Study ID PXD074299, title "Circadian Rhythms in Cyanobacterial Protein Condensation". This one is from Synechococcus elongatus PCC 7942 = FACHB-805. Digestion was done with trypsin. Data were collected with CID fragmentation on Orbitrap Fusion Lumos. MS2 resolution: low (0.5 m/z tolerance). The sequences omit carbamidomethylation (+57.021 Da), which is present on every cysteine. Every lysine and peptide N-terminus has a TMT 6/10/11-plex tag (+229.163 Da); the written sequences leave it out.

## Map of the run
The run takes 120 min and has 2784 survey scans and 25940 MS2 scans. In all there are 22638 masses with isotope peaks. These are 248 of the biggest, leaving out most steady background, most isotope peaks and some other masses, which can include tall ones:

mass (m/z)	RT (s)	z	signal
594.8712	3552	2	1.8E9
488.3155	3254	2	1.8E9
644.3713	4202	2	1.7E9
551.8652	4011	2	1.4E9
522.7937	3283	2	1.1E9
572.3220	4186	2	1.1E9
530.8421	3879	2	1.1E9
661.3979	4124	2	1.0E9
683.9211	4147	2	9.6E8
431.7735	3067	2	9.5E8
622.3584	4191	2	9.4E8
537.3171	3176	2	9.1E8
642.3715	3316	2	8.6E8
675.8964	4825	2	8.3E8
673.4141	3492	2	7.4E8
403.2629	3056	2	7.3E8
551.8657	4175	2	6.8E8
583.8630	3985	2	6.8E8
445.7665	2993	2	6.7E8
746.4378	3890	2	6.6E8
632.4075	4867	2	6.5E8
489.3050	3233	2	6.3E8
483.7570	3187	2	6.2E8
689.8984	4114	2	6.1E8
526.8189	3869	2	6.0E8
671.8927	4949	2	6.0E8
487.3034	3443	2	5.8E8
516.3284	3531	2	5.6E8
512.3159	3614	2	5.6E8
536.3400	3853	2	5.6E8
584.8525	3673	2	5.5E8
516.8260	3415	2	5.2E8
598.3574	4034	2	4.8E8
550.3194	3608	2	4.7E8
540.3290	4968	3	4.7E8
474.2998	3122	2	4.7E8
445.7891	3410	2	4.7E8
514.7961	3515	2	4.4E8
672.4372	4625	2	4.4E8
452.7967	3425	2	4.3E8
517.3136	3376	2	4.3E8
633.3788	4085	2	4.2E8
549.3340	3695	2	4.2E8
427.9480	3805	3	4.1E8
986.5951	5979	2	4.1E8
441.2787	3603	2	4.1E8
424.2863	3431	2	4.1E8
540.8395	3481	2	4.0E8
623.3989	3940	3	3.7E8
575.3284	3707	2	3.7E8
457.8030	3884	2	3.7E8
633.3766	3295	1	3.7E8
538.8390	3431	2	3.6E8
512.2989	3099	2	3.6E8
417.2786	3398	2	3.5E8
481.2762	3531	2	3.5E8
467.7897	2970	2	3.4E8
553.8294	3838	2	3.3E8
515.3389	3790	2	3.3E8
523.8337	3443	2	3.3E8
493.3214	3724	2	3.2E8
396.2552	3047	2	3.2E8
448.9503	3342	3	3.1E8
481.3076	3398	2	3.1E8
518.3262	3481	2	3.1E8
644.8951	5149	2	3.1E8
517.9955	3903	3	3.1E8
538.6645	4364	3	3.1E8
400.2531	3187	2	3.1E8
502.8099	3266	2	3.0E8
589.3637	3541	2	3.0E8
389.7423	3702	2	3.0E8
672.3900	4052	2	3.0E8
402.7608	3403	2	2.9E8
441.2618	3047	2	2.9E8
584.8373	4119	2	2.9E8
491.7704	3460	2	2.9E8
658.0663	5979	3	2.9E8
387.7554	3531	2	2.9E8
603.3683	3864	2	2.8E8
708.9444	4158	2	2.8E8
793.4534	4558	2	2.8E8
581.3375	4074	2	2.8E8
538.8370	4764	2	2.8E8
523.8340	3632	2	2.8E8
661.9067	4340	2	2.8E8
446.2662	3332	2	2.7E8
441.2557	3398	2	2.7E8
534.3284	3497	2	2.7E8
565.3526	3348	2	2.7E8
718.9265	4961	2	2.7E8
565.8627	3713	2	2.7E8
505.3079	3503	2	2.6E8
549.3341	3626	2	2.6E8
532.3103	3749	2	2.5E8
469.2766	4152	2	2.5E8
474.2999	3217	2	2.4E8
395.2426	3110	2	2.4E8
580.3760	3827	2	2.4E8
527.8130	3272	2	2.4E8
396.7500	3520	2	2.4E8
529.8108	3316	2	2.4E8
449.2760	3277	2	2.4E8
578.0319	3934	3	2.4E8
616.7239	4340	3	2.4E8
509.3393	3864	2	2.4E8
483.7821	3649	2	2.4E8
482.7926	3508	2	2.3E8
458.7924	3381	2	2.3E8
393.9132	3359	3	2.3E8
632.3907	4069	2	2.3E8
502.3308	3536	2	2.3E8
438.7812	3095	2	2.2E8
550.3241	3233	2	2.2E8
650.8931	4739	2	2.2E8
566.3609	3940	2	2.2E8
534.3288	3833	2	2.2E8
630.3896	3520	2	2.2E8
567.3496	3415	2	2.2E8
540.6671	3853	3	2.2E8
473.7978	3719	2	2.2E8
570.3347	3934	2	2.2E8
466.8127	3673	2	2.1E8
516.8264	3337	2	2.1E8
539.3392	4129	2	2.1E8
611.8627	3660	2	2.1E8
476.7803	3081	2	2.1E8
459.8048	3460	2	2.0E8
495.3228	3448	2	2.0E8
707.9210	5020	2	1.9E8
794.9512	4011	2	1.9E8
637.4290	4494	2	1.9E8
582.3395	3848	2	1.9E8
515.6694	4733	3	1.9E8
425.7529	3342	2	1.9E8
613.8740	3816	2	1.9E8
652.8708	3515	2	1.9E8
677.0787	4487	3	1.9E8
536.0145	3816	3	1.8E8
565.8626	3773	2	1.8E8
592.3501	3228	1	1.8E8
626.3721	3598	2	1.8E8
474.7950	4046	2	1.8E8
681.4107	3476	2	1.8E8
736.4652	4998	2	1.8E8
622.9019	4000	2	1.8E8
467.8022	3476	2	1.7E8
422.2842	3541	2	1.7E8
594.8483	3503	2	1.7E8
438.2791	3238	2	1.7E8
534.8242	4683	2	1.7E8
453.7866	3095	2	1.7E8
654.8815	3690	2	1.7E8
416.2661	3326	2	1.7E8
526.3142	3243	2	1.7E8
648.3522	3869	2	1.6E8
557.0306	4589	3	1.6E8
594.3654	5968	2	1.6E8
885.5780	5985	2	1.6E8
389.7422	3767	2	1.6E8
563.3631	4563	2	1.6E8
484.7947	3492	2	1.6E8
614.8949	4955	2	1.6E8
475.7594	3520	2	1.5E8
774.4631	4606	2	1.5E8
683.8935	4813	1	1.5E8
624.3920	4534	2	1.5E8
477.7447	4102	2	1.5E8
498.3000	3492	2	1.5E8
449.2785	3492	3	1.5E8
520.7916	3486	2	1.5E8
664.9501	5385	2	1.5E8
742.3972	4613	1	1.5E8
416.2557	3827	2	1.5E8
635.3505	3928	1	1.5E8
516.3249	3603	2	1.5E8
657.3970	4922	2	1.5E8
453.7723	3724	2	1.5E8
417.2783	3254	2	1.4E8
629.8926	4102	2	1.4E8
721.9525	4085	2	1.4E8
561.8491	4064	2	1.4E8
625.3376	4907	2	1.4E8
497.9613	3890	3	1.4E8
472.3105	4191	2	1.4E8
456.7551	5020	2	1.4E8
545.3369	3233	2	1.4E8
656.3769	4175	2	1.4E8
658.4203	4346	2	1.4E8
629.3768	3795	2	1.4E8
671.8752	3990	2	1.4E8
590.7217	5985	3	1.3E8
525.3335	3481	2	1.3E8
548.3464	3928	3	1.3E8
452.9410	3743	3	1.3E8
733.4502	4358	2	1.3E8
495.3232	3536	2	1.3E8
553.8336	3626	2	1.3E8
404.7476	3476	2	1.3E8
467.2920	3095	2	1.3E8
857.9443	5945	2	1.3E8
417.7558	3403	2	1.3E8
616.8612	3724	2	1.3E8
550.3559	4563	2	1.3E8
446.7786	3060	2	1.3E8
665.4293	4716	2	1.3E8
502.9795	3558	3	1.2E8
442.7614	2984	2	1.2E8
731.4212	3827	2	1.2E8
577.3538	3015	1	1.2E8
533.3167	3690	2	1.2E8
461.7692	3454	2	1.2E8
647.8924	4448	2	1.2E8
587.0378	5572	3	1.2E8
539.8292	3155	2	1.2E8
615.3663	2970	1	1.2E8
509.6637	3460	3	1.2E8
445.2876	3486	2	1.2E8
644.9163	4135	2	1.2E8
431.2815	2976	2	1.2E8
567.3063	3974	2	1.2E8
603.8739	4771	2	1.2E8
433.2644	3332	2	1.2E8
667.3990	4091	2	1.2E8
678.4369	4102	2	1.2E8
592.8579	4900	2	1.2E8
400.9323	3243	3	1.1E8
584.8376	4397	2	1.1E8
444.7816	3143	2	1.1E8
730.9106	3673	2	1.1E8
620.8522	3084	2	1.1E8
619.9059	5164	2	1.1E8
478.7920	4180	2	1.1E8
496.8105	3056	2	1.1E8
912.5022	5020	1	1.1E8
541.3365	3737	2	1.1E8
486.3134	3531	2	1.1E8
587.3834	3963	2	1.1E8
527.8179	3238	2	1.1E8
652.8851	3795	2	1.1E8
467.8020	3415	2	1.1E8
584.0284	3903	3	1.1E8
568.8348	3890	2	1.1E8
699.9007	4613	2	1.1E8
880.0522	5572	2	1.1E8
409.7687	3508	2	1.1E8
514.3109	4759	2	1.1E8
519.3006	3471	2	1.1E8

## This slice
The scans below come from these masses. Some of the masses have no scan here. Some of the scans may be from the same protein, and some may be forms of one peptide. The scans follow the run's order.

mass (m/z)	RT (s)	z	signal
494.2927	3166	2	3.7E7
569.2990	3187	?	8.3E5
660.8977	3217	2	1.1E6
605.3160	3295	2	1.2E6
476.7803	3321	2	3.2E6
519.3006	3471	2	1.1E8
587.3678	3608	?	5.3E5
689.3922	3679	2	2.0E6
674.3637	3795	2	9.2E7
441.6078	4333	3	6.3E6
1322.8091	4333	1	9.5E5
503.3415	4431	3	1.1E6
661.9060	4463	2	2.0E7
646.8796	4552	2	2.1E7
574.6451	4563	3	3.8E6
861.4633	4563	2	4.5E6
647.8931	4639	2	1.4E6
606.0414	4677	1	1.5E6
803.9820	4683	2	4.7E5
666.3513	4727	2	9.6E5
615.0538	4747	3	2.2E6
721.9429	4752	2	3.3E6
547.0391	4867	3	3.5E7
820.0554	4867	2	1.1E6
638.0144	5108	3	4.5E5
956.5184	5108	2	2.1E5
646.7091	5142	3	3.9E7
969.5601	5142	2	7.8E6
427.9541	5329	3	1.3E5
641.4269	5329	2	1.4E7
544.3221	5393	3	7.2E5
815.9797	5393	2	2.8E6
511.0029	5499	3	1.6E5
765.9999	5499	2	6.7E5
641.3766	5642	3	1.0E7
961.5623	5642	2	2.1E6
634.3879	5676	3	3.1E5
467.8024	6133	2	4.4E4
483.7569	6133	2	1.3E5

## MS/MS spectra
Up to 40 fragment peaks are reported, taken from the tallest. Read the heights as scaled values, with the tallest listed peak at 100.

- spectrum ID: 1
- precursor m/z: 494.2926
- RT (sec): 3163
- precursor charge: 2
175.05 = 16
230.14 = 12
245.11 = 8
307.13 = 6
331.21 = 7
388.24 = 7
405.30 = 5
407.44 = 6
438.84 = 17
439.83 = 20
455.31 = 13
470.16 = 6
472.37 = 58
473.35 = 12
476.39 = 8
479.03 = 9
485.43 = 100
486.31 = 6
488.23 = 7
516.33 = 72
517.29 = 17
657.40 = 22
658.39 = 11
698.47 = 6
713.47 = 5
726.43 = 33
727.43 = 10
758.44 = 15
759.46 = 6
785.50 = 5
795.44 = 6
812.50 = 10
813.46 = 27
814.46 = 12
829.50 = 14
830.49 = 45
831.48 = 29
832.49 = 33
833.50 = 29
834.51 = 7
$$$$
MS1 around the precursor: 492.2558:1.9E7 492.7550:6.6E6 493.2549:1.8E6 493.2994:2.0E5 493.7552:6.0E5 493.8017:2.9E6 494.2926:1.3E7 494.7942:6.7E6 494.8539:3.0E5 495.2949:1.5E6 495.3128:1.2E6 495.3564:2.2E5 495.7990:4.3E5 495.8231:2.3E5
Matched peaks:
  485.43 precursor-H2O 2+
  516.33 b3
  472.37 y4
  726.43 b5
  813.46 b6
  657.40 y6
  517.29 b3 iso1
  175.05 y1
  455.31 y4-NH3
  814.46 b6 iso1
  473.35 y4 iso1
  658.39 y6 iso1
  727.43 b5 iso1
  245.11 y2-NH3
  488.23 a3
  331.21 b1
  388.24 b2
  698.47 a5
  795.44 b6-H2O
  785.50 a6
Possible sequences:
  TGQPLSR (confidence 99%)
Source protein: ATP-dependent Clp protease proteolytic subunit 1 (clpP1, P54415)

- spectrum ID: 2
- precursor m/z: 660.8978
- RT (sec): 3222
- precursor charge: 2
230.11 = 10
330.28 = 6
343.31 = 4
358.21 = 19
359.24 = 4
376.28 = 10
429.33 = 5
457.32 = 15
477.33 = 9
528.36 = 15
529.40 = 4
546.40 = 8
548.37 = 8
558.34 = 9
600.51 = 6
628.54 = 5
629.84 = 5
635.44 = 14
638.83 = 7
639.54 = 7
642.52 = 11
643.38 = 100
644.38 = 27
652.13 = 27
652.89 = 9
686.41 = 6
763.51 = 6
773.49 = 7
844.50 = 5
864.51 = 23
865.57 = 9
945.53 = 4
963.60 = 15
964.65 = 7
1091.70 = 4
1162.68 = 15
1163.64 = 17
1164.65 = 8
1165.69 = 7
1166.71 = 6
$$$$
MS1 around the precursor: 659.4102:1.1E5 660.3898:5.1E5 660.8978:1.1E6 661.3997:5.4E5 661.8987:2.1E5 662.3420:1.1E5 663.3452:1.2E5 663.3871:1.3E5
Matched peaks:
  652.13 precursor-H2O 2+
  864.51 y6
  358.21 b1
  457.32 b2
  963.60 y7
  635.44 y4
  376.28 y1
  477.33 y2
  865.57 y6 iso1
  558.34 b3
  548.37 y3
  773.49 b5
  964.65 y7 iso1
  686.41 b4
  330.28 a1
  763.51 y5
  429.33 a2
  844.50 b6
Possible sequences:
  QVTQSATK (confidence 99%)
Source protein: Iron(III) ABC transporter permease protein (Synpcc7942_1407, Q31ND2)

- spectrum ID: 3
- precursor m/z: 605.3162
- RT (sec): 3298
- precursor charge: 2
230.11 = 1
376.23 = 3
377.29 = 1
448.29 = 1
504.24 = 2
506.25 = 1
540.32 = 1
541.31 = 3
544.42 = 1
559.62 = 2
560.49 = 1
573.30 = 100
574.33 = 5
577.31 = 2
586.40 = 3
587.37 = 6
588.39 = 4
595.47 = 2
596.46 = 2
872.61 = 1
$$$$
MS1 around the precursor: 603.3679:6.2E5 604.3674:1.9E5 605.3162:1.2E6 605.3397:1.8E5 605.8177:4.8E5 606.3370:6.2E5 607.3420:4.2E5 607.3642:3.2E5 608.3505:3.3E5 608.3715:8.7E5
Matched peaks:
  577.31 y5
Possible sequences:
  M[Oxidation]AANPAAYR (confidence 90%)
Source protein: Lipoprotein (Synpcc7942_0994, Q31PJ5)

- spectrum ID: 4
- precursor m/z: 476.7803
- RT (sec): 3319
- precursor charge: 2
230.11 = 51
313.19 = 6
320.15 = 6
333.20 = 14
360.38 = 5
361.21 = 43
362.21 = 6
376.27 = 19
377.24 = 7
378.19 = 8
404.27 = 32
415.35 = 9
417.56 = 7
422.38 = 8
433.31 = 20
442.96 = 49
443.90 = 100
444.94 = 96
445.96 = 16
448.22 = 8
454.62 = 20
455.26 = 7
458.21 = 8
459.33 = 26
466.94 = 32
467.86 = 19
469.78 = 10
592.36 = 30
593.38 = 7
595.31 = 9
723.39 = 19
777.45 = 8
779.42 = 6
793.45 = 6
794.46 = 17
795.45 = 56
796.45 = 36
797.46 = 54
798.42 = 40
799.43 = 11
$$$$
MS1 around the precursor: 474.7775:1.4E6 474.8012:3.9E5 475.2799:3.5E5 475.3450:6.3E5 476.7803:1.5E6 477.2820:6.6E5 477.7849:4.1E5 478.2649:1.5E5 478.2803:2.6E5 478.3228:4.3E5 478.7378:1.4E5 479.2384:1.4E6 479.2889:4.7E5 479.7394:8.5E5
Matched peaks: -
Possible sequences: none found

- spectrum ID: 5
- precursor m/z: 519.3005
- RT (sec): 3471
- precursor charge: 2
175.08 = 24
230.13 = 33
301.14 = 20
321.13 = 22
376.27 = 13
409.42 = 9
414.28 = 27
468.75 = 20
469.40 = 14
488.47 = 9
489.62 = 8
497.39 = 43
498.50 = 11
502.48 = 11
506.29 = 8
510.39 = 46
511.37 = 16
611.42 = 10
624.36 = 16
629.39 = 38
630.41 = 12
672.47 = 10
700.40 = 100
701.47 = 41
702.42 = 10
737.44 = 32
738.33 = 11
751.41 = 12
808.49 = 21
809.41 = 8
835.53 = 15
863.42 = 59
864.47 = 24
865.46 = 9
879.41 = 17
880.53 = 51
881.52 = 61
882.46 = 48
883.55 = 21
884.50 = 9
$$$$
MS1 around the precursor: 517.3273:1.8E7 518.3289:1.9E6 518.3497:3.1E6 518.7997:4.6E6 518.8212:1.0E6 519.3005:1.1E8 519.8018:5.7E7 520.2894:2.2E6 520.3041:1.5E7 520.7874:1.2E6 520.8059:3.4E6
Matched peaks:
  700.40 b5
  863.42 b6
  510.39 precursor-H2O 2+
  497.39 b3-H2O
  701.47 b5 iso1
  629.39 b4
  737.44 y6
  414.28 b2
  175.08 y1
  864.47 b6 iso1
  321.13 y2-NH3
  301.14 b1
  624.36 y5
  630.41 b4 iso1
  498.50 b3-H2O iso1
  738.33 y6 iso1
  611.42 b4-H2O
Possible sequences:
  ALTNAYR (confidence 99%)
Source protein: Large ribosomal subunit protein bL20 (rplT, Q31NR2)

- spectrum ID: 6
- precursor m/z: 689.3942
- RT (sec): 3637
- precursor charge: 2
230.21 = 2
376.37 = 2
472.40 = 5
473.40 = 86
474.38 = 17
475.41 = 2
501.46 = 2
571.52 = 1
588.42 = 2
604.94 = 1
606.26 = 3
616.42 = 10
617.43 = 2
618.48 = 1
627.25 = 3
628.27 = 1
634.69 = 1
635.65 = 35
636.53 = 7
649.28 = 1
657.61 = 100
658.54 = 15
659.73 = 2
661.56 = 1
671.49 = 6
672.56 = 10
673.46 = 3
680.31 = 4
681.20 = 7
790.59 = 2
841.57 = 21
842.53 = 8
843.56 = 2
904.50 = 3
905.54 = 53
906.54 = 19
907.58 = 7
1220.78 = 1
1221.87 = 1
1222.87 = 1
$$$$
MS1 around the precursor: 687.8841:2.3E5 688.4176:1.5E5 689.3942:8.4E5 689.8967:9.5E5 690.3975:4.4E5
Matched peaks:
  473.40 y2
  905.54 b6
  906.54 b6 iso1
  474.38 y2 iso1
  680.31 precursor-H2O 2+
  501.46 y7 2+
  376.37 y1
  588.42 y3
Possible sequences:
  M[Oxidation]NSLVDPK (confidence 99%)
Source protein: Polyphosphate kinase (ppk, Q31MX3)

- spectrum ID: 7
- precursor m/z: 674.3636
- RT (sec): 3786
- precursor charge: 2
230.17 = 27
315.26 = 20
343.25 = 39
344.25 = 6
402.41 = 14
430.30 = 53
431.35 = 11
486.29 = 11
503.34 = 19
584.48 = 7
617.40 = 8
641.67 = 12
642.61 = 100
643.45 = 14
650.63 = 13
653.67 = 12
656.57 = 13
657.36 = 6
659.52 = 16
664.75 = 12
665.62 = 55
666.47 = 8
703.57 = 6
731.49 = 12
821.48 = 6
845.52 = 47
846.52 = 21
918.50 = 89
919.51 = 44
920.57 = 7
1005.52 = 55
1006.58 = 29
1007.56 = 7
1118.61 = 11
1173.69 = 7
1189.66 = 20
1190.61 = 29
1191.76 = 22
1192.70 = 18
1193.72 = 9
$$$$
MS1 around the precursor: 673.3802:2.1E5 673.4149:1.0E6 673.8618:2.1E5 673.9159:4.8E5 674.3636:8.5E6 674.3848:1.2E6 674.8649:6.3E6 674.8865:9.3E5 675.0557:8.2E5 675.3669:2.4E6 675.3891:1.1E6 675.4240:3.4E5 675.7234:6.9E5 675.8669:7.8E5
Matched peaks:
  918.50 y9
  1005.52 y10
  665.62 precursor-H2O 2+
  430.30 b2
  845.52 b6
  919.51 y9 iso1
  343.25 b1
  1006.58 y10 iso1
  846.52 b6 iso1
  315.26 a1
  503.34 y5
  402.41 a2 or y8-H2O 2+
  731.49 b5
  486.29 y5-NH3
  431.35 b2 iso1
  617.40 y6
  1173.69 b10
  584.48 b4
  821.48 y8
  703.57 a5
Possible sequences:
  LSPGFNPSGSR (confidence 99%)
Source protein: Probable porin (Synpcc7942_1464, Q31N75)

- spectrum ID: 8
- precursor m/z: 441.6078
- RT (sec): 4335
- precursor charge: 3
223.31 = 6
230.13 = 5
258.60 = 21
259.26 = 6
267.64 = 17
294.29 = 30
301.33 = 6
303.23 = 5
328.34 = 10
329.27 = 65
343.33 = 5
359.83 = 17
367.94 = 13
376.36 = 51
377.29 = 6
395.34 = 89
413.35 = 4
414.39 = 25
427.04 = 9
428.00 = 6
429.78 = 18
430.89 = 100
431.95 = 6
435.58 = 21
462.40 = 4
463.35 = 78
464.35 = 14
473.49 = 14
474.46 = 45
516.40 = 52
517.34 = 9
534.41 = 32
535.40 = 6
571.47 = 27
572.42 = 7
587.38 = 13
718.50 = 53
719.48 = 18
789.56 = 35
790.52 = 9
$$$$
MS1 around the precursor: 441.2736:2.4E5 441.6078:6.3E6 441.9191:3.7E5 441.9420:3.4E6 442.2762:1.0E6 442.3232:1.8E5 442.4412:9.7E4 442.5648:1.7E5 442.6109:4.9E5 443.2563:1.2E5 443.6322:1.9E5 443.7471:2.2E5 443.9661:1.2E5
Matched peaks:
  430.89 b6 2+
  395.34 b5 2+
  463.35 y2
  329.27 b1
  718.50 b4
  516.40 y3-H2O
  376.36 y1
  474.46 b7 2+
  789.56 b5
  534.41 y3
  294.29 y4-H2O 2+
  571.47 b3
  414.39 a2
  719.48 b4 iso1
  359.83 b4 2+
  267.64 y3 2+
  464.35 y2 iso1
  367.94 y5-H2O 2+
  587.38 y4-H2O
  790.52 b5 iso1
  572.42 b3 iso1
  301.33 a1
  535.40 y3 iso1
  377.29 y1 iso1
  303.23 y4 2+
Possible sequences:
  VIEFAASK (confidence 99%)
Source protein: Probable porin (Synpcc7942_1464, Q31N75)

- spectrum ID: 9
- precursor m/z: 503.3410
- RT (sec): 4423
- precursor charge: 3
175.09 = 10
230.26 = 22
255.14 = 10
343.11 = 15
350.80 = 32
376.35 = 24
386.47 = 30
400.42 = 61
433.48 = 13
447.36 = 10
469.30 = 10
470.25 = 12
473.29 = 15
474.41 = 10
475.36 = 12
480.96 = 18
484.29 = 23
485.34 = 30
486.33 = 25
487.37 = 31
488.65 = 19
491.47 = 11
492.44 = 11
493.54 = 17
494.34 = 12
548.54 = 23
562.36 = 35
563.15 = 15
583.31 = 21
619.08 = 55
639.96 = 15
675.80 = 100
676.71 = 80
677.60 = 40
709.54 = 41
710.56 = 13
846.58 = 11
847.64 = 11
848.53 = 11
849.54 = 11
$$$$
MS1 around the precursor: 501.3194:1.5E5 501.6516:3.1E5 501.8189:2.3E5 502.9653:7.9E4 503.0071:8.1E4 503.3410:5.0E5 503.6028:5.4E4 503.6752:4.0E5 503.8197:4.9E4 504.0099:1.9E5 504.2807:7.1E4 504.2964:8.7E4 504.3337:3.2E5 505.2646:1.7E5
Matched peaks:
  400.42 b3 2+
  619.08 b7 2+
  709.54 y6
  562.36 b6 2+
  350.80 b2 2+
  583.31 y8 2+
  343.11 b1
  710.56 y6 iso1
  255.14 y2-NH3
  175.09 y1
Possible sequences:
  IKVPNILPR (confidence 99%)
Source protein: Polyphosphate kinase (ppk, Q31MX3)

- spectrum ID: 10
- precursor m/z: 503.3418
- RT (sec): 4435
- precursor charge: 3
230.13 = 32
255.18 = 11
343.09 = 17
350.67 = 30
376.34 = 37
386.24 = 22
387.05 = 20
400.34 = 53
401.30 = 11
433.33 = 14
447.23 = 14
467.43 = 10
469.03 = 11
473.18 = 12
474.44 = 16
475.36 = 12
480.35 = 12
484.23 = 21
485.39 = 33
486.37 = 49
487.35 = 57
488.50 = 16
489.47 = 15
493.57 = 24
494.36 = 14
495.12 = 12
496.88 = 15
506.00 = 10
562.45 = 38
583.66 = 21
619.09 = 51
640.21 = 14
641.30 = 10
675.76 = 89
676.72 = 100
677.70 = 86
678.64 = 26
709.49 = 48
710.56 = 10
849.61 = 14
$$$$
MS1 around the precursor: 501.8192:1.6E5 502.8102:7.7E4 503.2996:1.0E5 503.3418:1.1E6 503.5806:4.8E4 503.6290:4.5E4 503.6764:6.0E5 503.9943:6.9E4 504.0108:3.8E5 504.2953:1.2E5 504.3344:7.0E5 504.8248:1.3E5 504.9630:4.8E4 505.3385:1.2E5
Same precursor as scan 9 and at about the same time. Shared peaks include scan 9's b1, b2 2+, b3 2+, b6 2+, b7 2+, y6 and y8 2+.
Matched peaks:
  400.34 b3 2+
  619.09 b7 2+
  709.49 y6
  562.45 b6 2+
  350.67 b2 2+
  583.66 y8 2+
  343.09 b1
  496.88 b5-H2O 2+
  255.18 y2-NH3
  506.00 b5 2+
  710.56 y6 iso1
Possible sequences:
  IKVPNILPR (confidence 99%)
Source protein: Polyphosphate kinase (ppk, Q31MX3)

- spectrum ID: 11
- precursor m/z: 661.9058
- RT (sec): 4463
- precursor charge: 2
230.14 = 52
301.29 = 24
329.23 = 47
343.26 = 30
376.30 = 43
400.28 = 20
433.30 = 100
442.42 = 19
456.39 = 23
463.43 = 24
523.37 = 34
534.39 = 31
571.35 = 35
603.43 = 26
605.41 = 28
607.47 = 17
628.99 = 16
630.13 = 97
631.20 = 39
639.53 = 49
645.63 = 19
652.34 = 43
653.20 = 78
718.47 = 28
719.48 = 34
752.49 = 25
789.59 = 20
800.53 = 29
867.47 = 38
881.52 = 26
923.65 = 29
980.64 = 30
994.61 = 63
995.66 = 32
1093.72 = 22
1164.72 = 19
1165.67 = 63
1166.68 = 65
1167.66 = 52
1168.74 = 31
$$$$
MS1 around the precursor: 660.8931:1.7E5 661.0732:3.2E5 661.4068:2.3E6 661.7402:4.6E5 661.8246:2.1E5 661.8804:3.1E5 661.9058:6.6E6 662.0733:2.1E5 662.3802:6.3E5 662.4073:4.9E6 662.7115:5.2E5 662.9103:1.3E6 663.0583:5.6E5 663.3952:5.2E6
The same neutral mass as scan 8, in a different charge state, but 2 min later. Shared peaks include that scan's b1, b3, b4, b5, y1, y2 and y3.
Matched peaks:
  653.20 precursor-H2O 2+
  994.61 y7
  329.23 b1
  376.30 y1
  571.35 b3
  995.66 y7 iso1
  534.39 y3
  718.47 b4
  605.41 y4
  881.52 y6
  752.49 y5
  301.29 a1
  463.43 y2
  789.59 b5
  442.42 b2
Possible sequences:
  VIEFAASK (confidence 99%)
Source protein: Probable porin (Synpcc7942_1464, Q31N75)

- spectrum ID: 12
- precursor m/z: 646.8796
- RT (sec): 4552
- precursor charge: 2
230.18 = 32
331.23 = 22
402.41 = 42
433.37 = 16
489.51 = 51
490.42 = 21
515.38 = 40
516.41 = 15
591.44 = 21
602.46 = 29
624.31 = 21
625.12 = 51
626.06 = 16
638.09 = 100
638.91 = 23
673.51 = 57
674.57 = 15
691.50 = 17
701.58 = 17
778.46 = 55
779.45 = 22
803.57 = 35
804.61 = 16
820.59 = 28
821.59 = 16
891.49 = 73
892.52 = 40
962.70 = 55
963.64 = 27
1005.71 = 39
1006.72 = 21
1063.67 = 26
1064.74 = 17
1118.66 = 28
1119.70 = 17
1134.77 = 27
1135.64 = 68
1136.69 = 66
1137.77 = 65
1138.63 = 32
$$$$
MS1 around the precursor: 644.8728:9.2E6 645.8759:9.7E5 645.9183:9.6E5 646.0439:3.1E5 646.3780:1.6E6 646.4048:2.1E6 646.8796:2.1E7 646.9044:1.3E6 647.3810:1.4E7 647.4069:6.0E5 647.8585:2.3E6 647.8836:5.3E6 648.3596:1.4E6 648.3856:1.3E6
Matched peaks:
  638.09 precursor-H2O 2+
  891.49 y8
  673.51 b5
  962.70 y9
  778.46 y7
  402.41 y3 or b2
  892.52 y8 iso1
  515.38 b3
  1005.71 b8
  602.46 b4
  1118.66 b9
  820.59 b6
  963.64 y9 iso1
  331.23 b1
  779.45 y7 iso1
  1006.72 b8 iso1
  691.50 y6
  1119.70 b9 iso1
  821.59 b6 iso1
  674.57 b5 iso1
  516.41 b3 iso1
Possible sequences:
  TALSAFANIR (confidence 99%)
Source protein: DNA gyrase subunit A (gyrA, Q31RN3)

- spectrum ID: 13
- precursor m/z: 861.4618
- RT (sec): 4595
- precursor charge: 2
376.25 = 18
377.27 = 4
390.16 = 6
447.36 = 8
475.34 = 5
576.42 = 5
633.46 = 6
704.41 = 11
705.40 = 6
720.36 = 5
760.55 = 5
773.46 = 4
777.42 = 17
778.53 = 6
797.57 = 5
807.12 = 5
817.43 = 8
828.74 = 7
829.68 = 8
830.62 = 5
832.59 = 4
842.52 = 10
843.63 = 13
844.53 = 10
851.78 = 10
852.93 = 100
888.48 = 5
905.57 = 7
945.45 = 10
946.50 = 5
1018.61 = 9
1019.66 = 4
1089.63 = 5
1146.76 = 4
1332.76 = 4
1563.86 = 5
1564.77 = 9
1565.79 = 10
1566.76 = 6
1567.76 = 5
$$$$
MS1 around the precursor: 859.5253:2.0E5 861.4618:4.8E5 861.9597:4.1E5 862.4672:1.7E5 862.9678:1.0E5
Matched peaks:
  852.93 precursor-H2O 2+
  376.25 y1
  777.42 y5
  704.41 b3
  945.45 b5
  1018.61 y7
  817.43 b4
  447.36 y2
  905.57 y6
  390.16 b1
  705.40 b3 iso1
  778.53 y5 iso1
  633.46 y3
  946.50 b5 iso1
  1089.63 b7
  720.36 y4
  888.48 y6-NH3
  760.55 y5-NH3
  576.42 b2
  1146.76 y8
  1332.76 y9
  377.27 y1 iso1
  1019.66 y7 iso1
Possible sequences:
  CWQLQGSWAK (confidence 99%)
Source protein: DUF2996 domain-containing protein (Synpcc7942_1908, Q31LY1)

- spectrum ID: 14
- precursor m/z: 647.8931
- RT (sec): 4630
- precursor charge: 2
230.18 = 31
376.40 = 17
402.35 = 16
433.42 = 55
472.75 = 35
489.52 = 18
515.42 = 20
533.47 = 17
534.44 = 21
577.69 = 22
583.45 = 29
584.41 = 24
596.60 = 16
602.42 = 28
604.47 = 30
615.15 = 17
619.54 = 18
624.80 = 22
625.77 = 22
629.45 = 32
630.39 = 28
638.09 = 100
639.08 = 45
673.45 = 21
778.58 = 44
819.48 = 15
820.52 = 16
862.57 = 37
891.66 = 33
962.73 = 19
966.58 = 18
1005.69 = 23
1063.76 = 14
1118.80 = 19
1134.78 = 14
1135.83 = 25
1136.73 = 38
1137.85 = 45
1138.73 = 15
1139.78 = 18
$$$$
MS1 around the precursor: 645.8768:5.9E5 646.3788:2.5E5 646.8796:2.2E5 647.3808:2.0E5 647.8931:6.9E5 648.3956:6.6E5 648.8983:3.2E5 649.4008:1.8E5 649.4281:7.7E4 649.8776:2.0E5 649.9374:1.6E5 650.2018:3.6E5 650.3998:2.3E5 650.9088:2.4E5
Matched peaks:
  433.42 y2
  862.57 b6
  602.42 y4-NH3
  966.58 y7
  619.54 y4
  376.40 y1
  819.48 y6
Possible sequences:
  VFSLADGK (confidence 99%)
Source protein: DUF2996 domain-containing protein (Synpcc7942_1908, Q31LY1)

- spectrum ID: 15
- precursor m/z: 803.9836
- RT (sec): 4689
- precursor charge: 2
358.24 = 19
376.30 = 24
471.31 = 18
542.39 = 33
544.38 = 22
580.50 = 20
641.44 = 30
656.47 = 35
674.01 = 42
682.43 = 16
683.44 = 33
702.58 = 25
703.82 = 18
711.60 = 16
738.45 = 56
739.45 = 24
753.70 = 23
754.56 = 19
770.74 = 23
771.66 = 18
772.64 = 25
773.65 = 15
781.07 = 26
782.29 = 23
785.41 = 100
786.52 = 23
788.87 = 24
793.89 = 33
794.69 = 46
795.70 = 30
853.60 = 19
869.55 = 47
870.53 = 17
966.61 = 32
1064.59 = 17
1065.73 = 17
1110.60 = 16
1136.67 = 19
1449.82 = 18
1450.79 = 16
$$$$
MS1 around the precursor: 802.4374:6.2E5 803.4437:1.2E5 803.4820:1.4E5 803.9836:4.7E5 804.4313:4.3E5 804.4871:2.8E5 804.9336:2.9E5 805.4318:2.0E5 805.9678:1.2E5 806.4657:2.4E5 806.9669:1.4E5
Matched peaks:
  738.45 y5
  869.55 b6
  794.69 precursor-H2O 2+
  542.39 b3
  966.61 y7
  641.44 b4
  739.45 y5 iso1
  376.30 y1
  580.50 y3
  1136.67 y9
  358.24 b1
  754.56 b5
  853.60 y6
  471.31 b2
  870.53 b6 iso1
Possible sequences:
  QLAVLDSAGFK (confidence 99%)
Source protein: Large ribosomal subunit protein bL20 (rplT, Q31NR2)

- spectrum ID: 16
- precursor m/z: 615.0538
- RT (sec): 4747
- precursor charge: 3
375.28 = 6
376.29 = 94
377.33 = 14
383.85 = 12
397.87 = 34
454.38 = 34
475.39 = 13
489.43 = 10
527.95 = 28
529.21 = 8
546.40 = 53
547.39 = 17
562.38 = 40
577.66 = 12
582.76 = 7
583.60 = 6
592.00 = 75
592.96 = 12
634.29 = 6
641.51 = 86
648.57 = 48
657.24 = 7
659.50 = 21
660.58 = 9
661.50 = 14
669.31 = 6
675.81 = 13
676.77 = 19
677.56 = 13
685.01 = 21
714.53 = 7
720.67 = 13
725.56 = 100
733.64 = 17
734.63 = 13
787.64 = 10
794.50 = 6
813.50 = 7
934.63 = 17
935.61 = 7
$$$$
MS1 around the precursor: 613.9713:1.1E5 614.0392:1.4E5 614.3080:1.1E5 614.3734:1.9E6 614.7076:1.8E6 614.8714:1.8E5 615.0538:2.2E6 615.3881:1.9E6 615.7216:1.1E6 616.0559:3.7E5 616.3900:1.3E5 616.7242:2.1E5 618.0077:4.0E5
Matched peaks:
  725.56 b12-H2O 2+
  376.29 y1
  641.51 b10 2+
  592.00 b9 2+
  562.38 y3
  527.95 b8 2+
  685.01 b11 2+
  377.33 y1 iso1
  661.50 y4
  475.39 y2
  714.53 b5
  813.50 b6
Possible sequences:
  SQLGVVLQQVSVK (confidence 90%)
Source protein: ATPase (sek0043, Q8GMQ4)

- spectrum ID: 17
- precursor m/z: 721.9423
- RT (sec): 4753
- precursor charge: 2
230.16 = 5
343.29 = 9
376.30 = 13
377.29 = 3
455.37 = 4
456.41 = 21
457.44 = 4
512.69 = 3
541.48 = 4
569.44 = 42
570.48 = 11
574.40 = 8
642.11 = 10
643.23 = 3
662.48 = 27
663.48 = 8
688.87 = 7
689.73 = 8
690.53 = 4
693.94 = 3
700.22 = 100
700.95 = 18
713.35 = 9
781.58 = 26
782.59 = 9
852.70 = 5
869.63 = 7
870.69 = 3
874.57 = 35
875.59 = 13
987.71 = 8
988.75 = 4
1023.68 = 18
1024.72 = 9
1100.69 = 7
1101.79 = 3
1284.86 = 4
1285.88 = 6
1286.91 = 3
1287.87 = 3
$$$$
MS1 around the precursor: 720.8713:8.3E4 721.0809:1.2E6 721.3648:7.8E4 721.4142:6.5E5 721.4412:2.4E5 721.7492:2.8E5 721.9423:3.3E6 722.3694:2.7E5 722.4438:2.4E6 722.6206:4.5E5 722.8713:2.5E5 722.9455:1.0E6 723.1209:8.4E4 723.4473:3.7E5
Matched peaks: -
Possible sequences: unassigned

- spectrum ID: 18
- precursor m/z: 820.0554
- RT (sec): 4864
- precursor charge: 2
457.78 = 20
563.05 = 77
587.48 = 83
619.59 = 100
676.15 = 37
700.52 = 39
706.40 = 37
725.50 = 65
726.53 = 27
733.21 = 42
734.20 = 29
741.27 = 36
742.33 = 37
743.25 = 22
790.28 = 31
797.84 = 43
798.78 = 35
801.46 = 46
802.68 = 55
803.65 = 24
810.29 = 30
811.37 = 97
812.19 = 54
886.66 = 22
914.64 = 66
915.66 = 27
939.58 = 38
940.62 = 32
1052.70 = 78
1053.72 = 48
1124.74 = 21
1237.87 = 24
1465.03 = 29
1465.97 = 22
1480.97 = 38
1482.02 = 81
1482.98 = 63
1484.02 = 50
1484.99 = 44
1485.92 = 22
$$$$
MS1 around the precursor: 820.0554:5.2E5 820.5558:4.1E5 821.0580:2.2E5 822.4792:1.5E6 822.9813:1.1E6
Matched peaks:
  619.59 b7 2+
  811.37 precursor-H2O 2+
  587.48 b1
  1052.70 y9
  563.05 b6 2+
  914.64 b4
  725.50 y6
  1053.72 y9 iso1
  801.46 b3
  733.21 b9 2+
  700.52 b2
  939.58 y8
  676.15 b8 2+
  1465.03 b9
  726.53 y6 iso1
  915.66 b4 iso1
  1237.87 b7
  886.66 a4
  1465.97 b9 iso1
  1124.74 b6
Possible sequences:
  KITLPLLLNR (confidence 99%)
Source protein: DUF2996 domain-containing protein (Synpcc7942_1908, Q31LY1)

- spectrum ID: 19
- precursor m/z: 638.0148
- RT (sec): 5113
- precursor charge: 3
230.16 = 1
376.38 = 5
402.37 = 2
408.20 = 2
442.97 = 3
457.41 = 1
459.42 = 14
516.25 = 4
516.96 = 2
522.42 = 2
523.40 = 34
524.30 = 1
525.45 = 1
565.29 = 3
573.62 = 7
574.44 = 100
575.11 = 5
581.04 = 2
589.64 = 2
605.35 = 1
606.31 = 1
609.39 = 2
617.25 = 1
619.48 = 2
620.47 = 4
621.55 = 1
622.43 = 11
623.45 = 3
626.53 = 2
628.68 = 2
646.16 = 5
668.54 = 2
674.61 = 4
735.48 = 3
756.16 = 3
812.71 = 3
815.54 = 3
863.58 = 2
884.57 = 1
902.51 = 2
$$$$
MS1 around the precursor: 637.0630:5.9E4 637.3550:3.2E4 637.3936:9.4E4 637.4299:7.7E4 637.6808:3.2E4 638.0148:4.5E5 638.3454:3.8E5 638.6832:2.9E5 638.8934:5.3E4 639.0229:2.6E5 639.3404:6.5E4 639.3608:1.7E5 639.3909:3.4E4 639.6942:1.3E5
Matched peaks:
  622.43 y5
  646.16 b9 2+
  674.61 b10 2+
  516.25 b7-H2O 2+
  623.45 y5 iso1
  756.16 b11 2+
  815.54 b5
  565.29 y4
  812.71 b12 2+
  735.48 y6
  863.58 y7
Possible sequences:
  INPNFSFQLGYLNR (confidence 90%)
Source protein: a variant or close relative of Probable porin (Synpcc7942_1464, Q31N75)

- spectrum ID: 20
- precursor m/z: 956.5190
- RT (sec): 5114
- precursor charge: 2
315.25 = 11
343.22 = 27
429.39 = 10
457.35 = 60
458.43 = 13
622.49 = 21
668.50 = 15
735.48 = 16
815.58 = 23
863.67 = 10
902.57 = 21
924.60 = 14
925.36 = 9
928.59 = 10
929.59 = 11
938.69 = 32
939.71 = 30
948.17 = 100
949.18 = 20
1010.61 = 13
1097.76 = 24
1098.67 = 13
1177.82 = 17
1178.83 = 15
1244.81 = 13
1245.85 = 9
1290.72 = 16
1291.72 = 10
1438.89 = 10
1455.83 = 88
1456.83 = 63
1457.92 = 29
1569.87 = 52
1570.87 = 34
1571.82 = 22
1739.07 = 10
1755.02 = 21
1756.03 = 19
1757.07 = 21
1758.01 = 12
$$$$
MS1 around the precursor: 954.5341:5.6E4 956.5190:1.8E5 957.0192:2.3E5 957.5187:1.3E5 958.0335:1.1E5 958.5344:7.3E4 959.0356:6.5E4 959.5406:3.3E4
The same neutral mass as scan 19, at another charge and at about the same time. The peaks in common include that scan's b5, y5, y6 and y7.
Matched peaks:
  1455.83 y12
  1456.83 y12 iso1
  457.35 b2
  1569.87 y13
  1570.87 y13 iso1
  343.22 b1
  1097.76 y9
  815.58 b5
  622.49 y5
  902.57 b6
  1177.82 b8
  735.48 y6
  1290.72 b9
  668.50 b4
  1178.83 b8 iso1
  1098.67 y9 iso1
  458.43 b2 iso1
  1244.81 y10
  1010.61 y8
  315.25 a1
  1291.72 b9 iso1
  429.39 a2
  1438.89 y12-NH3
  863.67 y7
  1245.85 y10 iso1
Possible sequences:
  INPNFSFQLGYLNR (confidence 99%)
Source protein: a variant or close relative of Probable porin (Synpcc7942_1464, Q31N75)

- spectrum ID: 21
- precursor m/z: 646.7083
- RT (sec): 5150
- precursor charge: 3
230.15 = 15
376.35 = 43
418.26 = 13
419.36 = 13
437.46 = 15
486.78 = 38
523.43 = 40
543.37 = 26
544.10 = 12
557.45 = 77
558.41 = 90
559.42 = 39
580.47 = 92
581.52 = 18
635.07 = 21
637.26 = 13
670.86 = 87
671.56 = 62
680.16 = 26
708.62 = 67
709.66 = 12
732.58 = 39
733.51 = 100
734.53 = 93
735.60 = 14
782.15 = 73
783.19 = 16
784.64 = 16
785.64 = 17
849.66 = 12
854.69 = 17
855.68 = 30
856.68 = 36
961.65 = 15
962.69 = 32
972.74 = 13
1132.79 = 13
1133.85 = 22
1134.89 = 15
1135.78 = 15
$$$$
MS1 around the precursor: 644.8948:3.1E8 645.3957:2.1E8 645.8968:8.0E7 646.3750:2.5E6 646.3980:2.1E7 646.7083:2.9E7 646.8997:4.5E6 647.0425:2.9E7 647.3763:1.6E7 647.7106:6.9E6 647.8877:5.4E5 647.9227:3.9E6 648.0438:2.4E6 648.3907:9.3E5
Against scan 15, this peptide measures about 331.15 Da heavier. Recurring here: that scan's y1 and y3. Shifted by that mass: that scan's b4 to 972.74 (b7 here).
Matched peaks:
  580.47 y3
  670.86 b11-H2O 2+
  708.62 b12 2+
  376.35 y1
  523.43 y2
  486.78 b7 2+
  680.16 b11 2+
  543.37 b8 2+ or b3-H2O
  581.52 y3 iso1
  785.64 b5-NH3
  784.64 b5-H2O
  437.46 b6 2+
  972.74 b7
Possible sequences:
  M[Oxidation]LAQLAVLDSAGFK (confidence 90%)
Source protein: Large ribosomal subunit protein bL20 (rplT, Q31NR2)

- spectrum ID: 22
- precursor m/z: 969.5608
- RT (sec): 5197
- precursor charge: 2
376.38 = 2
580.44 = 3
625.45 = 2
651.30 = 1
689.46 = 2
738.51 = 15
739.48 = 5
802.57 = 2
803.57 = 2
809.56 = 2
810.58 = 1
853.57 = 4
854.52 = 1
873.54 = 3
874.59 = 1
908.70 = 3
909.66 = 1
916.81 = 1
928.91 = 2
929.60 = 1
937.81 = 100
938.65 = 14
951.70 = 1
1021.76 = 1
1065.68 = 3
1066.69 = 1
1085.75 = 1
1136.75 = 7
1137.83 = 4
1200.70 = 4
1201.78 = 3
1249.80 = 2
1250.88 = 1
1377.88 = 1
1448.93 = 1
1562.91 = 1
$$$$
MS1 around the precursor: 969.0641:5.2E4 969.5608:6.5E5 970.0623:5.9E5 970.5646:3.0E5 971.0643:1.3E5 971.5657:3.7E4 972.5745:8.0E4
Relative to scan 15, this peptide measures about 331.15 Da heavier. The peaks in common include that scan's y1, y3, y5, y6 and y9. Shifted by that mass: that scan's b1 to 689.46 (b4 here), b2 to 802.57 (b5 here), b3 to 873.54 (b6 here), b5 to 1085.75 (b8 here), b6 to 1200.70 (b9 here).
Matched peaks:
  738.51 y5
  1136.75 y9
  739.48 y5 iso1
  1200.70 b9
  1137.83 y9 iso1
  853.57 y6
  1065.68 y8
  873.54 b6
  1201.78 b9 iso1
  580.44 y3
  802.57 b5
  376.38 y1
  689.46 b4
  1085.75 b8
  854.52 y6 iso1
  874.59 b6 iso1
  1562.91 b13
  1066.69 y8 iso1
Possible sequences:
  M[Oxidation]LAQLAVLDSAGFK (confidence 99%)
Source protein: Large ribosomal subunit protein bL20 (rplT, Q31NR2)

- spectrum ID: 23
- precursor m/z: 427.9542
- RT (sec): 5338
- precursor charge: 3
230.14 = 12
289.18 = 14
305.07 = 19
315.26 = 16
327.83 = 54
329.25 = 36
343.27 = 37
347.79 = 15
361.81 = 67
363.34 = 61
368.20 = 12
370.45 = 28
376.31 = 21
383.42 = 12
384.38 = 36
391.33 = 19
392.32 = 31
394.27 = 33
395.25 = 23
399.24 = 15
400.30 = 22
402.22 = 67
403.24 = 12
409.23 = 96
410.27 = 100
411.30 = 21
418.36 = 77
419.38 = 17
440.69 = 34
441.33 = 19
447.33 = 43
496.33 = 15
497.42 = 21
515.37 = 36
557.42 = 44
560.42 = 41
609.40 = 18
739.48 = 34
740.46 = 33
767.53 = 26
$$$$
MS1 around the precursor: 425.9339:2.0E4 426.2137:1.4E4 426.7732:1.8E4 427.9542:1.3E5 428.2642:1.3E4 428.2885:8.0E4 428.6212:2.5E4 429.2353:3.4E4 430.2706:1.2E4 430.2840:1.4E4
Compared with scan 18, this peptide measures about 357.26 Da lighter. Shifted by that mass, divided by the ion's charge: that scan's b2 to 343.27 (b1 here), b4 to 557.42 (b3 here), b6 to 767.53 (b5 here), b6 2+ to 384.38 (b5 2+ here), b7 2+ to 440.69 (b6 2+ here).
Matched peaks:
  402.22 y3
  363.34 y6 2+
  327.83 b4 2+
  557.42 b3
  343.27 b1
  515.37 y4
  384.38 b5 2+
  440.69 b6 2+
  767.53 b5
  497.42 b7 2+
  289.18 y2
  403.24 y3 iso1
Possible sequences:
  ITLPLLLNR (confidence 99%)
Source protein: DUF2996 domain-containing protein (Synpcc7942_1908, Q31LY1)

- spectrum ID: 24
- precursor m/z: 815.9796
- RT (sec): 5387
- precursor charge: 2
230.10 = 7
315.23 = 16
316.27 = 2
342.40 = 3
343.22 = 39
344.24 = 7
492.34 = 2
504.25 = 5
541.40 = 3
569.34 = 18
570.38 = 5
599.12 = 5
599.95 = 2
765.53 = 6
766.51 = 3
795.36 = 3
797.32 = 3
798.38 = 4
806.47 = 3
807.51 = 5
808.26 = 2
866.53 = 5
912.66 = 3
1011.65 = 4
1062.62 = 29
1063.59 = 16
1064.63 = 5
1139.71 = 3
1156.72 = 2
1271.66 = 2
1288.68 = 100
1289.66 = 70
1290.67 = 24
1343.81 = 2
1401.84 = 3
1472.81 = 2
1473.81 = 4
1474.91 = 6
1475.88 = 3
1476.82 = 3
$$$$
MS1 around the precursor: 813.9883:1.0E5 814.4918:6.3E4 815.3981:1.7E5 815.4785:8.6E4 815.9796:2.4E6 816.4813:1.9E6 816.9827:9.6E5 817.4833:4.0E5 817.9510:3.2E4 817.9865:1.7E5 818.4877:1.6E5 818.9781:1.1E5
Matched peaks:
  1288.68 y11
  1289.66 y11 iso1
  343.22 b1
  1062.62 y9
  569.34 b3
  1063.59 y9 iso1
  315.23 a1
  765.53 b5
  570.38 b3 iso1
  866.53 y7
  1011.65 b7
  541.40 a3
  1139.71 b8
  766.51 b5 iso1
  912.66 b6
  1271.66 y11-NH3
  492.34 y4
  1343.81 b10
Possible sequences:
  LPEPVFVQGFIR (confidence 99%)
Source protein: Transcriptional regulator, XRE family (Synpcc7942_1056, Q31PD3)

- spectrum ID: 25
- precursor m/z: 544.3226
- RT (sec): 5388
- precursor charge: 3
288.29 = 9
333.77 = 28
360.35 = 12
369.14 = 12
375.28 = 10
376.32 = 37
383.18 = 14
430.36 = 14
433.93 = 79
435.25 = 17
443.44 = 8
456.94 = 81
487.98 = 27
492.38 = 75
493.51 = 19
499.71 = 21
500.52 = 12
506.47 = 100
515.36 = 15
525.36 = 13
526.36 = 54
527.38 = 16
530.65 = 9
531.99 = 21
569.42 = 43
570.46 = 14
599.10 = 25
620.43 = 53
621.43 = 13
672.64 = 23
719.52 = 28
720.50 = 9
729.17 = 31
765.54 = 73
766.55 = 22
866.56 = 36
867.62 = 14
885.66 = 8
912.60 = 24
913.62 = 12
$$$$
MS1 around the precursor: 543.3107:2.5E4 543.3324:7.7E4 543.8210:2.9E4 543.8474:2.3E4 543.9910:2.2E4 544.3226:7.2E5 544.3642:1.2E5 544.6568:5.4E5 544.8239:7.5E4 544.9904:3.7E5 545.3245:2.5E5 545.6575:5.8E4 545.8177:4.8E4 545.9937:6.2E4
Same neutral mass as scan 24, at another charge and at about the same time. The peaks in common include scan 24's b3, b5, b6, y4 and y7.
Matched peaks:
  506.47 b7 2+
  456.94 b6 2+
  433.93 y7 2+
  492.38 y4
  765.54 b5
  620.43 y5
  569.42 b3
  866.56 y7
  729.17 b11 2+
  719.52 y6
  599.10 b9 2+
  912.60 b6
  672.64 b10 2+
  766.55 b5 iso1
  531.99 y9 2+
  493.51 y4 iso1
  435.25 y3
  867.62 y7 iso1
  621.43 y5 iso1
  360.35 y6 2+
  913.62 b6 iso1
  288.29 y2
  720.50 y6 iso1
Possible sequences:
  LPEPVFVQGFIR (confidence 99%)
Source protein: Transcriptional regulator, XRE family (Synpcc7942_1056, Q31PD3)

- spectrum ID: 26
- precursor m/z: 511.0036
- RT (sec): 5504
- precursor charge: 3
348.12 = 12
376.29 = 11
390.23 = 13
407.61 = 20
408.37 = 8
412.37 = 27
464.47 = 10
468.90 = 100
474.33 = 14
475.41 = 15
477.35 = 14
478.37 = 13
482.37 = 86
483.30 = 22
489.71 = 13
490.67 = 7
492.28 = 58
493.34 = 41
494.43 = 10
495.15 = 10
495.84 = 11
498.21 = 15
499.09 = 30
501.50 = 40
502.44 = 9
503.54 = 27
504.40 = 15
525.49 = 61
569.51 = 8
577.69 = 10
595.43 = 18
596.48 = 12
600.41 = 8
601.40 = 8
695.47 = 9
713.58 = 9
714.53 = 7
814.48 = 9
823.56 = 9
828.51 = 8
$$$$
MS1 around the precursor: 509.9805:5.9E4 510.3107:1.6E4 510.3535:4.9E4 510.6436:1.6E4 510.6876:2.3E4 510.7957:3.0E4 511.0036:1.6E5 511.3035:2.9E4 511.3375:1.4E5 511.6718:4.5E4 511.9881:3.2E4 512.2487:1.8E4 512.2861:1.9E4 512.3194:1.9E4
Matched peaks:
  482.37 y4
  412.37 b6 2+
  595.43 y5
  695.47 b5
  823.56 b6
Possible sequences:
  GVPIVQLLPIPR (confidence 90%)
Source protein: DNA gyrase subunit A (gyrA, Q31RN3)

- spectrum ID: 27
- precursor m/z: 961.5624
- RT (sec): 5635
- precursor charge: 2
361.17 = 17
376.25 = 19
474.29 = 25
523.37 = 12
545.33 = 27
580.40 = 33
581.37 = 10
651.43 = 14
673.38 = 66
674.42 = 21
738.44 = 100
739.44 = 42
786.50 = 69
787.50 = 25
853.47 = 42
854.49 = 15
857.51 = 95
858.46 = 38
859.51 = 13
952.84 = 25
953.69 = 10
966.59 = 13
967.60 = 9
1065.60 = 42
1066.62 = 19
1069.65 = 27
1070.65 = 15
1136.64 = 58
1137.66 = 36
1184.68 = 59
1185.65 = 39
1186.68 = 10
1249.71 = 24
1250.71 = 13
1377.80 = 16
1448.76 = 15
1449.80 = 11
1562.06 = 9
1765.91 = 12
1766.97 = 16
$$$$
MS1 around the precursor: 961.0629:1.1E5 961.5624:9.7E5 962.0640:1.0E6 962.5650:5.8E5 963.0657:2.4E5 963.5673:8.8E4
Against scan 21, this peptide measures about 15.99 Da lighter. Recurring here: that scan's y1, y2 and y3.
Matched peaks:
  738.44 y5
  857.51 b6
  786.50 b5
  673.38 b4
  1184.68 b9
  1136.64 y9
  1065.60 y8
  739.44 y5 iso1
  853.47 y6
  1185.65 b9 iso1
  858.46 b6 iso1
  1137.66 y9 iso1
  580.40 y3
  545.33 b3
  1069.65 b8
  787.50 b5 iso1
  952.84 precursor-H2O 2+
  474.29 b2
  1249.71 y10
  674.42 b4 iso1
  376.25 y1
  1066.62 y8 iso1
  361.17 b1
  1377.80 y11
  1448.76 y12
  854.49 y6 iso1
  1070.65 b8 iso1
  651.43 y4
  1250.71 y10 iso1
  966.59 y7
  523.37 y2
  1449.80 y12 iso1
  581.37 y3 iso1
  967.60 y7 iso1
  1562.06 y13
Possible sequences:
  MLAQLAVLDSAGFK (confidence 99%)
Source protein: Large ribosomal subunit protein bL20 (rplT, Q31NR2)

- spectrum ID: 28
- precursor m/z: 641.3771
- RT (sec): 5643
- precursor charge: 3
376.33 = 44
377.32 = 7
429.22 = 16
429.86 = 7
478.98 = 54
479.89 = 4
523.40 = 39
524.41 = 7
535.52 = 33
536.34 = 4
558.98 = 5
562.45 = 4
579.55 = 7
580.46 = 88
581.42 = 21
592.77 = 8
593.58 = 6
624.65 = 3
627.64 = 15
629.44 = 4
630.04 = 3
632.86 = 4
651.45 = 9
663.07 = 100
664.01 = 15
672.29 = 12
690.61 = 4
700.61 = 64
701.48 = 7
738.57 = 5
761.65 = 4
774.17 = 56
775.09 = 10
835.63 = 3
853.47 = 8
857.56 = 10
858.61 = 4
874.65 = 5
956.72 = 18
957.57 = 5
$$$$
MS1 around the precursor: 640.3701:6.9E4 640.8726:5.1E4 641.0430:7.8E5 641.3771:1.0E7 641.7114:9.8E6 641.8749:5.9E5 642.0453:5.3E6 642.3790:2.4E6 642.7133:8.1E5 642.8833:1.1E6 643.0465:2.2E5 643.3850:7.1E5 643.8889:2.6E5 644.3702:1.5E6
Same neutral mass as scan 27, at another charge and at about the same time. The peaks in common include scan 27's b6, y1, y2, y3, y4, y5 and y6.
Matched peaks:
  663.07 b11-H2O 2+
  580.46 y3
  700.61 b12 2+
  774.17 b13 2+
  478.98 b7 2+
  376.33 y1
  523.40 y2
  535.52 b8 2+
  581.42 y3 iso1
  956.72 b7
  429.22 b6 2+
  627.64 b10-H2O 2+
  672.29 b11 2+
  857.56 b6
  651.45 y4
  853.47 y6
  377.32 y1 iso1
  738.57 y5
  957.57 b7 iso1
  562.45 y3-H2O
  858.61 b6 iso1
Possible sequences:
  MLAQLAVLDSAGFK (confidence 99%)
Source protein: Large ribosomal subunit protein bL20 (rplT, Q31NR2)

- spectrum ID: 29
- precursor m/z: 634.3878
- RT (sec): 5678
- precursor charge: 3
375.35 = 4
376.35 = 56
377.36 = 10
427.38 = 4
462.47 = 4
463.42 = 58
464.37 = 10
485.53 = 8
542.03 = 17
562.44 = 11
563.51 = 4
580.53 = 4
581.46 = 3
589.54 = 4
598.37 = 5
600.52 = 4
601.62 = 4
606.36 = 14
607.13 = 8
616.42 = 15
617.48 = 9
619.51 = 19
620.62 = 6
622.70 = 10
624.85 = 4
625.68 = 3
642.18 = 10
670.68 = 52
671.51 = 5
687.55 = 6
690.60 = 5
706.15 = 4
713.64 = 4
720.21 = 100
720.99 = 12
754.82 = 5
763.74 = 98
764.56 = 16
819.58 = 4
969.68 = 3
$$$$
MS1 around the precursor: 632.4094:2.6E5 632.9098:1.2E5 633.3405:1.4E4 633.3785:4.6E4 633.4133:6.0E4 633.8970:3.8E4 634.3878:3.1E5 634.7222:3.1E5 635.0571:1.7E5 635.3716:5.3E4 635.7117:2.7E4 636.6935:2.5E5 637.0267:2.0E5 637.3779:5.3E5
Matched peaks:
  720.21 b12 2+
  763.74 b13 2+
  463.42 y2
  376.35 y1
  670.68 b11 2+
  619.51 y4
  542.03 b8 2+
  606.36 b9 2+
  562.44 y3
  642.18 b10 2+
  464.37 y2 iso1
  377.36 y1 iso1
  485.53 b7 2+
  620.62 y4 iso1
  690.60 y5
  713.64 b5
  819.58 y6
  563.51 y3 iso1
  600.52 b4
  969.68 b7
Possible sequences:
  VASLLQQIEAGVSK (confidence 99%)
Source protein: Polyphosphate kinase (ppk, Q31MX3)

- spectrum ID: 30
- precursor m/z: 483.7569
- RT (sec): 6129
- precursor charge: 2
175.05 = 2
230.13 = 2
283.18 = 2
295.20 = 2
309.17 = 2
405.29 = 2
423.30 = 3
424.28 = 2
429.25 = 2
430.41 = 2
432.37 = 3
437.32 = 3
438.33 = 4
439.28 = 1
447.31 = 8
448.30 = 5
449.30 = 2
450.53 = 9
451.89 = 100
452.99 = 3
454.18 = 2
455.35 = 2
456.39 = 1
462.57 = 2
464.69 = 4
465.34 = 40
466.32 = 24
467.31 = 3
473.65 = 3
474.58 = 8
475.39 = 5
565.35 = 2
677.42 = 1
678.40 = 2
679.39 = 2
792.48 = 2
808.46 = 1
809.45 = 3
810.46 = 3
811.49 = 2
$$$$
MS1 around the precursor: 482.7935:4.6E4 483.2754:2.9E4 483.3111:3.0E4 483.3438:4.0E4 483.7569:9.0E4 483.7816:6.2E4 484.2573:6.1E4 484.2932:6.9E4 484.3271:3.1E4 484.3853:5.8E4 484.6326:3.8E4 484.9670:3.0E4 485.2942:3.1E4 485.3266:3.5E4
Matched peaks: -
Possible sequences: unidentified

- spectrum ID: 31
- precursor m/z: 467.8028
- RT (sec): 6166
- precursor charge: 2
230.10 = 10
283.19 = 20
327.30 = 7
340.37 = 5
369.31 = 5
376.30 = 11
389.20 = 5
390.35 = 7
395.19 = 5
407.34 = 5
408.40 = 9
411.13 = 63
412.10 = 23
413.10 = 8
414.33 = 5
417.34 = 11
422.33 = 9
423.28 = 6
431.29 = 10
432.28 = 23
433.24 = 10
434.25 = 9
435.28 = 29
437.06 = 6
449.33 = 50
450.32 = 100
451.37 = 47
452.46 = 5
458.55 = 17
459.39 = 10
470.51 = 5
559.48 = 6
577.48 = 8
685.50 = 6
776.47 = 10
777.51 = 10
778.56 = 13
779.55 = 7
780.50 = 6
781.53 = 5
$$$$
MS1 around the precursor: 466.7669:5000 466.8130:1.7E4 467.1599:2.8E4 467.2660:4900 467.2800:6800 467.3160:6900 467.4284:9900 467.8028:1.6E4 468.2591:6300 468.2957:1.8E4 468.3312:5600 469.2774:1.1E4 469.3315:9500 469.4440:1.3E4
Matched peaks: -
Possible sequences: no confident match

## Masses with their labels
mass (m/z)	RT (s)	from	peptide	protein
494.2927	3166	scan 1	TGQPLSR	clpP1
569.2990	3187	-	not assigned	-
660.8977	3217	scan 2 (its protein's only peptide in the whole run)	QVTQSATK	Iron(III) ABC transporter permease protein (Q31ND2) (rests on one peptide)
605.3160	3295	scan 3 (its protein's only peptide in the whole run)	M[Oxidation]AANPAAYR	Lipoprotein (Q31PJ5) (rests on one peptide)
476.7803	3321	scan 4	not assigned	-
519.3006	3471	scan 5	ALTNAYR	rplT
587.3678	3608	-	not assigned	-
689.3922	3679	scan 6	M[Oxidation]NSLVDPK	ppk
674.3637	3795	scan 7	LSPGFNPSGSR	Probable porin (Q31N75)
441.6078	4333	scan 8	VIEFAASK	Probable porin (Q31N75)
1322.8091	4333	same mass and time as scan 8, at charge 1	VIEFAASK	Probable porin (Q31N75)
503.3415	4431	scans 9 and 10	IKVPNILPR	ppk
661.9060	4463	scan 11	VIEFAASK	Probable porin (Q31N75)
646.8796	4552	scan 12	TALSAFANIR	gyrA
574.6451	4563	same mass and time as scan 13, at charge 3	CWQLQGSWAK	DUF2996 domain-containing protein (Q31LY1)
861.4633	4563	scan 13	CWQLQGSWAK	DUF2996 domain-containing protein (Q31LY1)
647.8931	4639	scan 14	VFSLADGK	DUF2996 domain-containing protein (Q31LY1)
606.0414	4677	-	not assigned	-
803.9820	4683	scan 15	QLAVLDSAGFK	rplT
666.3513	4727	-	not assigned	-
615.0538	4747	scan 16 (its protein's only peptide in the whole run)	SQLGVVLQQVSVK	ATPase (Q8GMQ4) (rests on one peptide)
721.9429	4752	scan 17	not assigned	-
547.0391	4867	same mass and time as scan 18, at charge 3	KITLPLLLNR	DUF2996 domain-containing protein (Q31LY1)
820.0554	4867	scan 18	KITLPLLLNR	DUF2996 domain-containing protein (Q31LY1)
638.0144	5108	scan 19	INPNFSFQLGYLNR	a variant or close relative of Probable porin (Q31N75)
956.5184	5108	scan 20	INPNFSFQLGYLNR	a variant or close relative of Probable porin (Q31N75)
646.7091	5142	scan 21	M[Oxidation]LAQLAVLDSAGFK	rplT
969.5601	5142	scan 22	M[Oxidation]LAQLAVLDSAGFK	rplT
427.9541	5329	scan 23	ITLPLLLNR	DUF2996 domain-containing protein (Q31LY1)
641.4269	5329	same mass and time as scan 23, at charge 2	ITLPLLLNR	DUF2996 domain-containing protein (Q31LY1)
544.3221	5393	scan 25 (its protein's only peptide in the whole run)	LPEPVFVQGFIR	Transcriptional regulator, XRE family (Q31PD3) (rests on one peptide)
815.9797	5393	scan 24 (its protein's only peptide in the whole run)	LPEPVFVQGFIR	Transcriptional regulator, XRE family (Q31PD3) (rests on one peptide)
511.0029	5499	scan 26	GVPIVQLLPIPR	gyrA
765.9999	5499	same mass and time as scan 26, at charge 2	GVPIVQLLPIPR	gyrA
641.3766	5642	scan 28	MLAQLAVLDSAGFK	rplT
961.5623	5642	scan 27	MLAQLAVLDSAGFK	rplT
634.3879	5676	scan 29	VASLLQQIEAGVSK	ppk
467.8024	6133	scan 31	not assigned	-
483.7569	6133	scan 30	not assigned	-

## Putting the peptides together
- Scans 5, 15, 21, 22, 27 and 28: 3 peptides of Large ribosomal subunit protein bL20 (rplT, Q31NR2). These scans cover residues 42-48 and 94-107 of its 116 residues.
- Scans 6, 9, 10 and 29: 3 peptides of Polyphosphate kinase (ppk, Q31MX3). These scans cover residues 77-90, 199-207 and 582-589 of its 731 residues.
- Scans 7, 8, 11, 19 and 20: 3 peptides of Probable porin (Synpcc7942_1464, Q31N75) or of its close relatives.
- Scans 12 and 26: 2 peptides of DNA gyrase subunit A (gyrA, Q31RN3). These scans cover residues 585-596 and 627-636 of its 856 residues.
- Scans 13, 14, 18 and 23: 4 peptides of DUF2996 domain-containing protein (Synpcc7942_1908, Q31LY1). These scans cover residues 71-80, 99-106 and 121-130 of its 144 residues.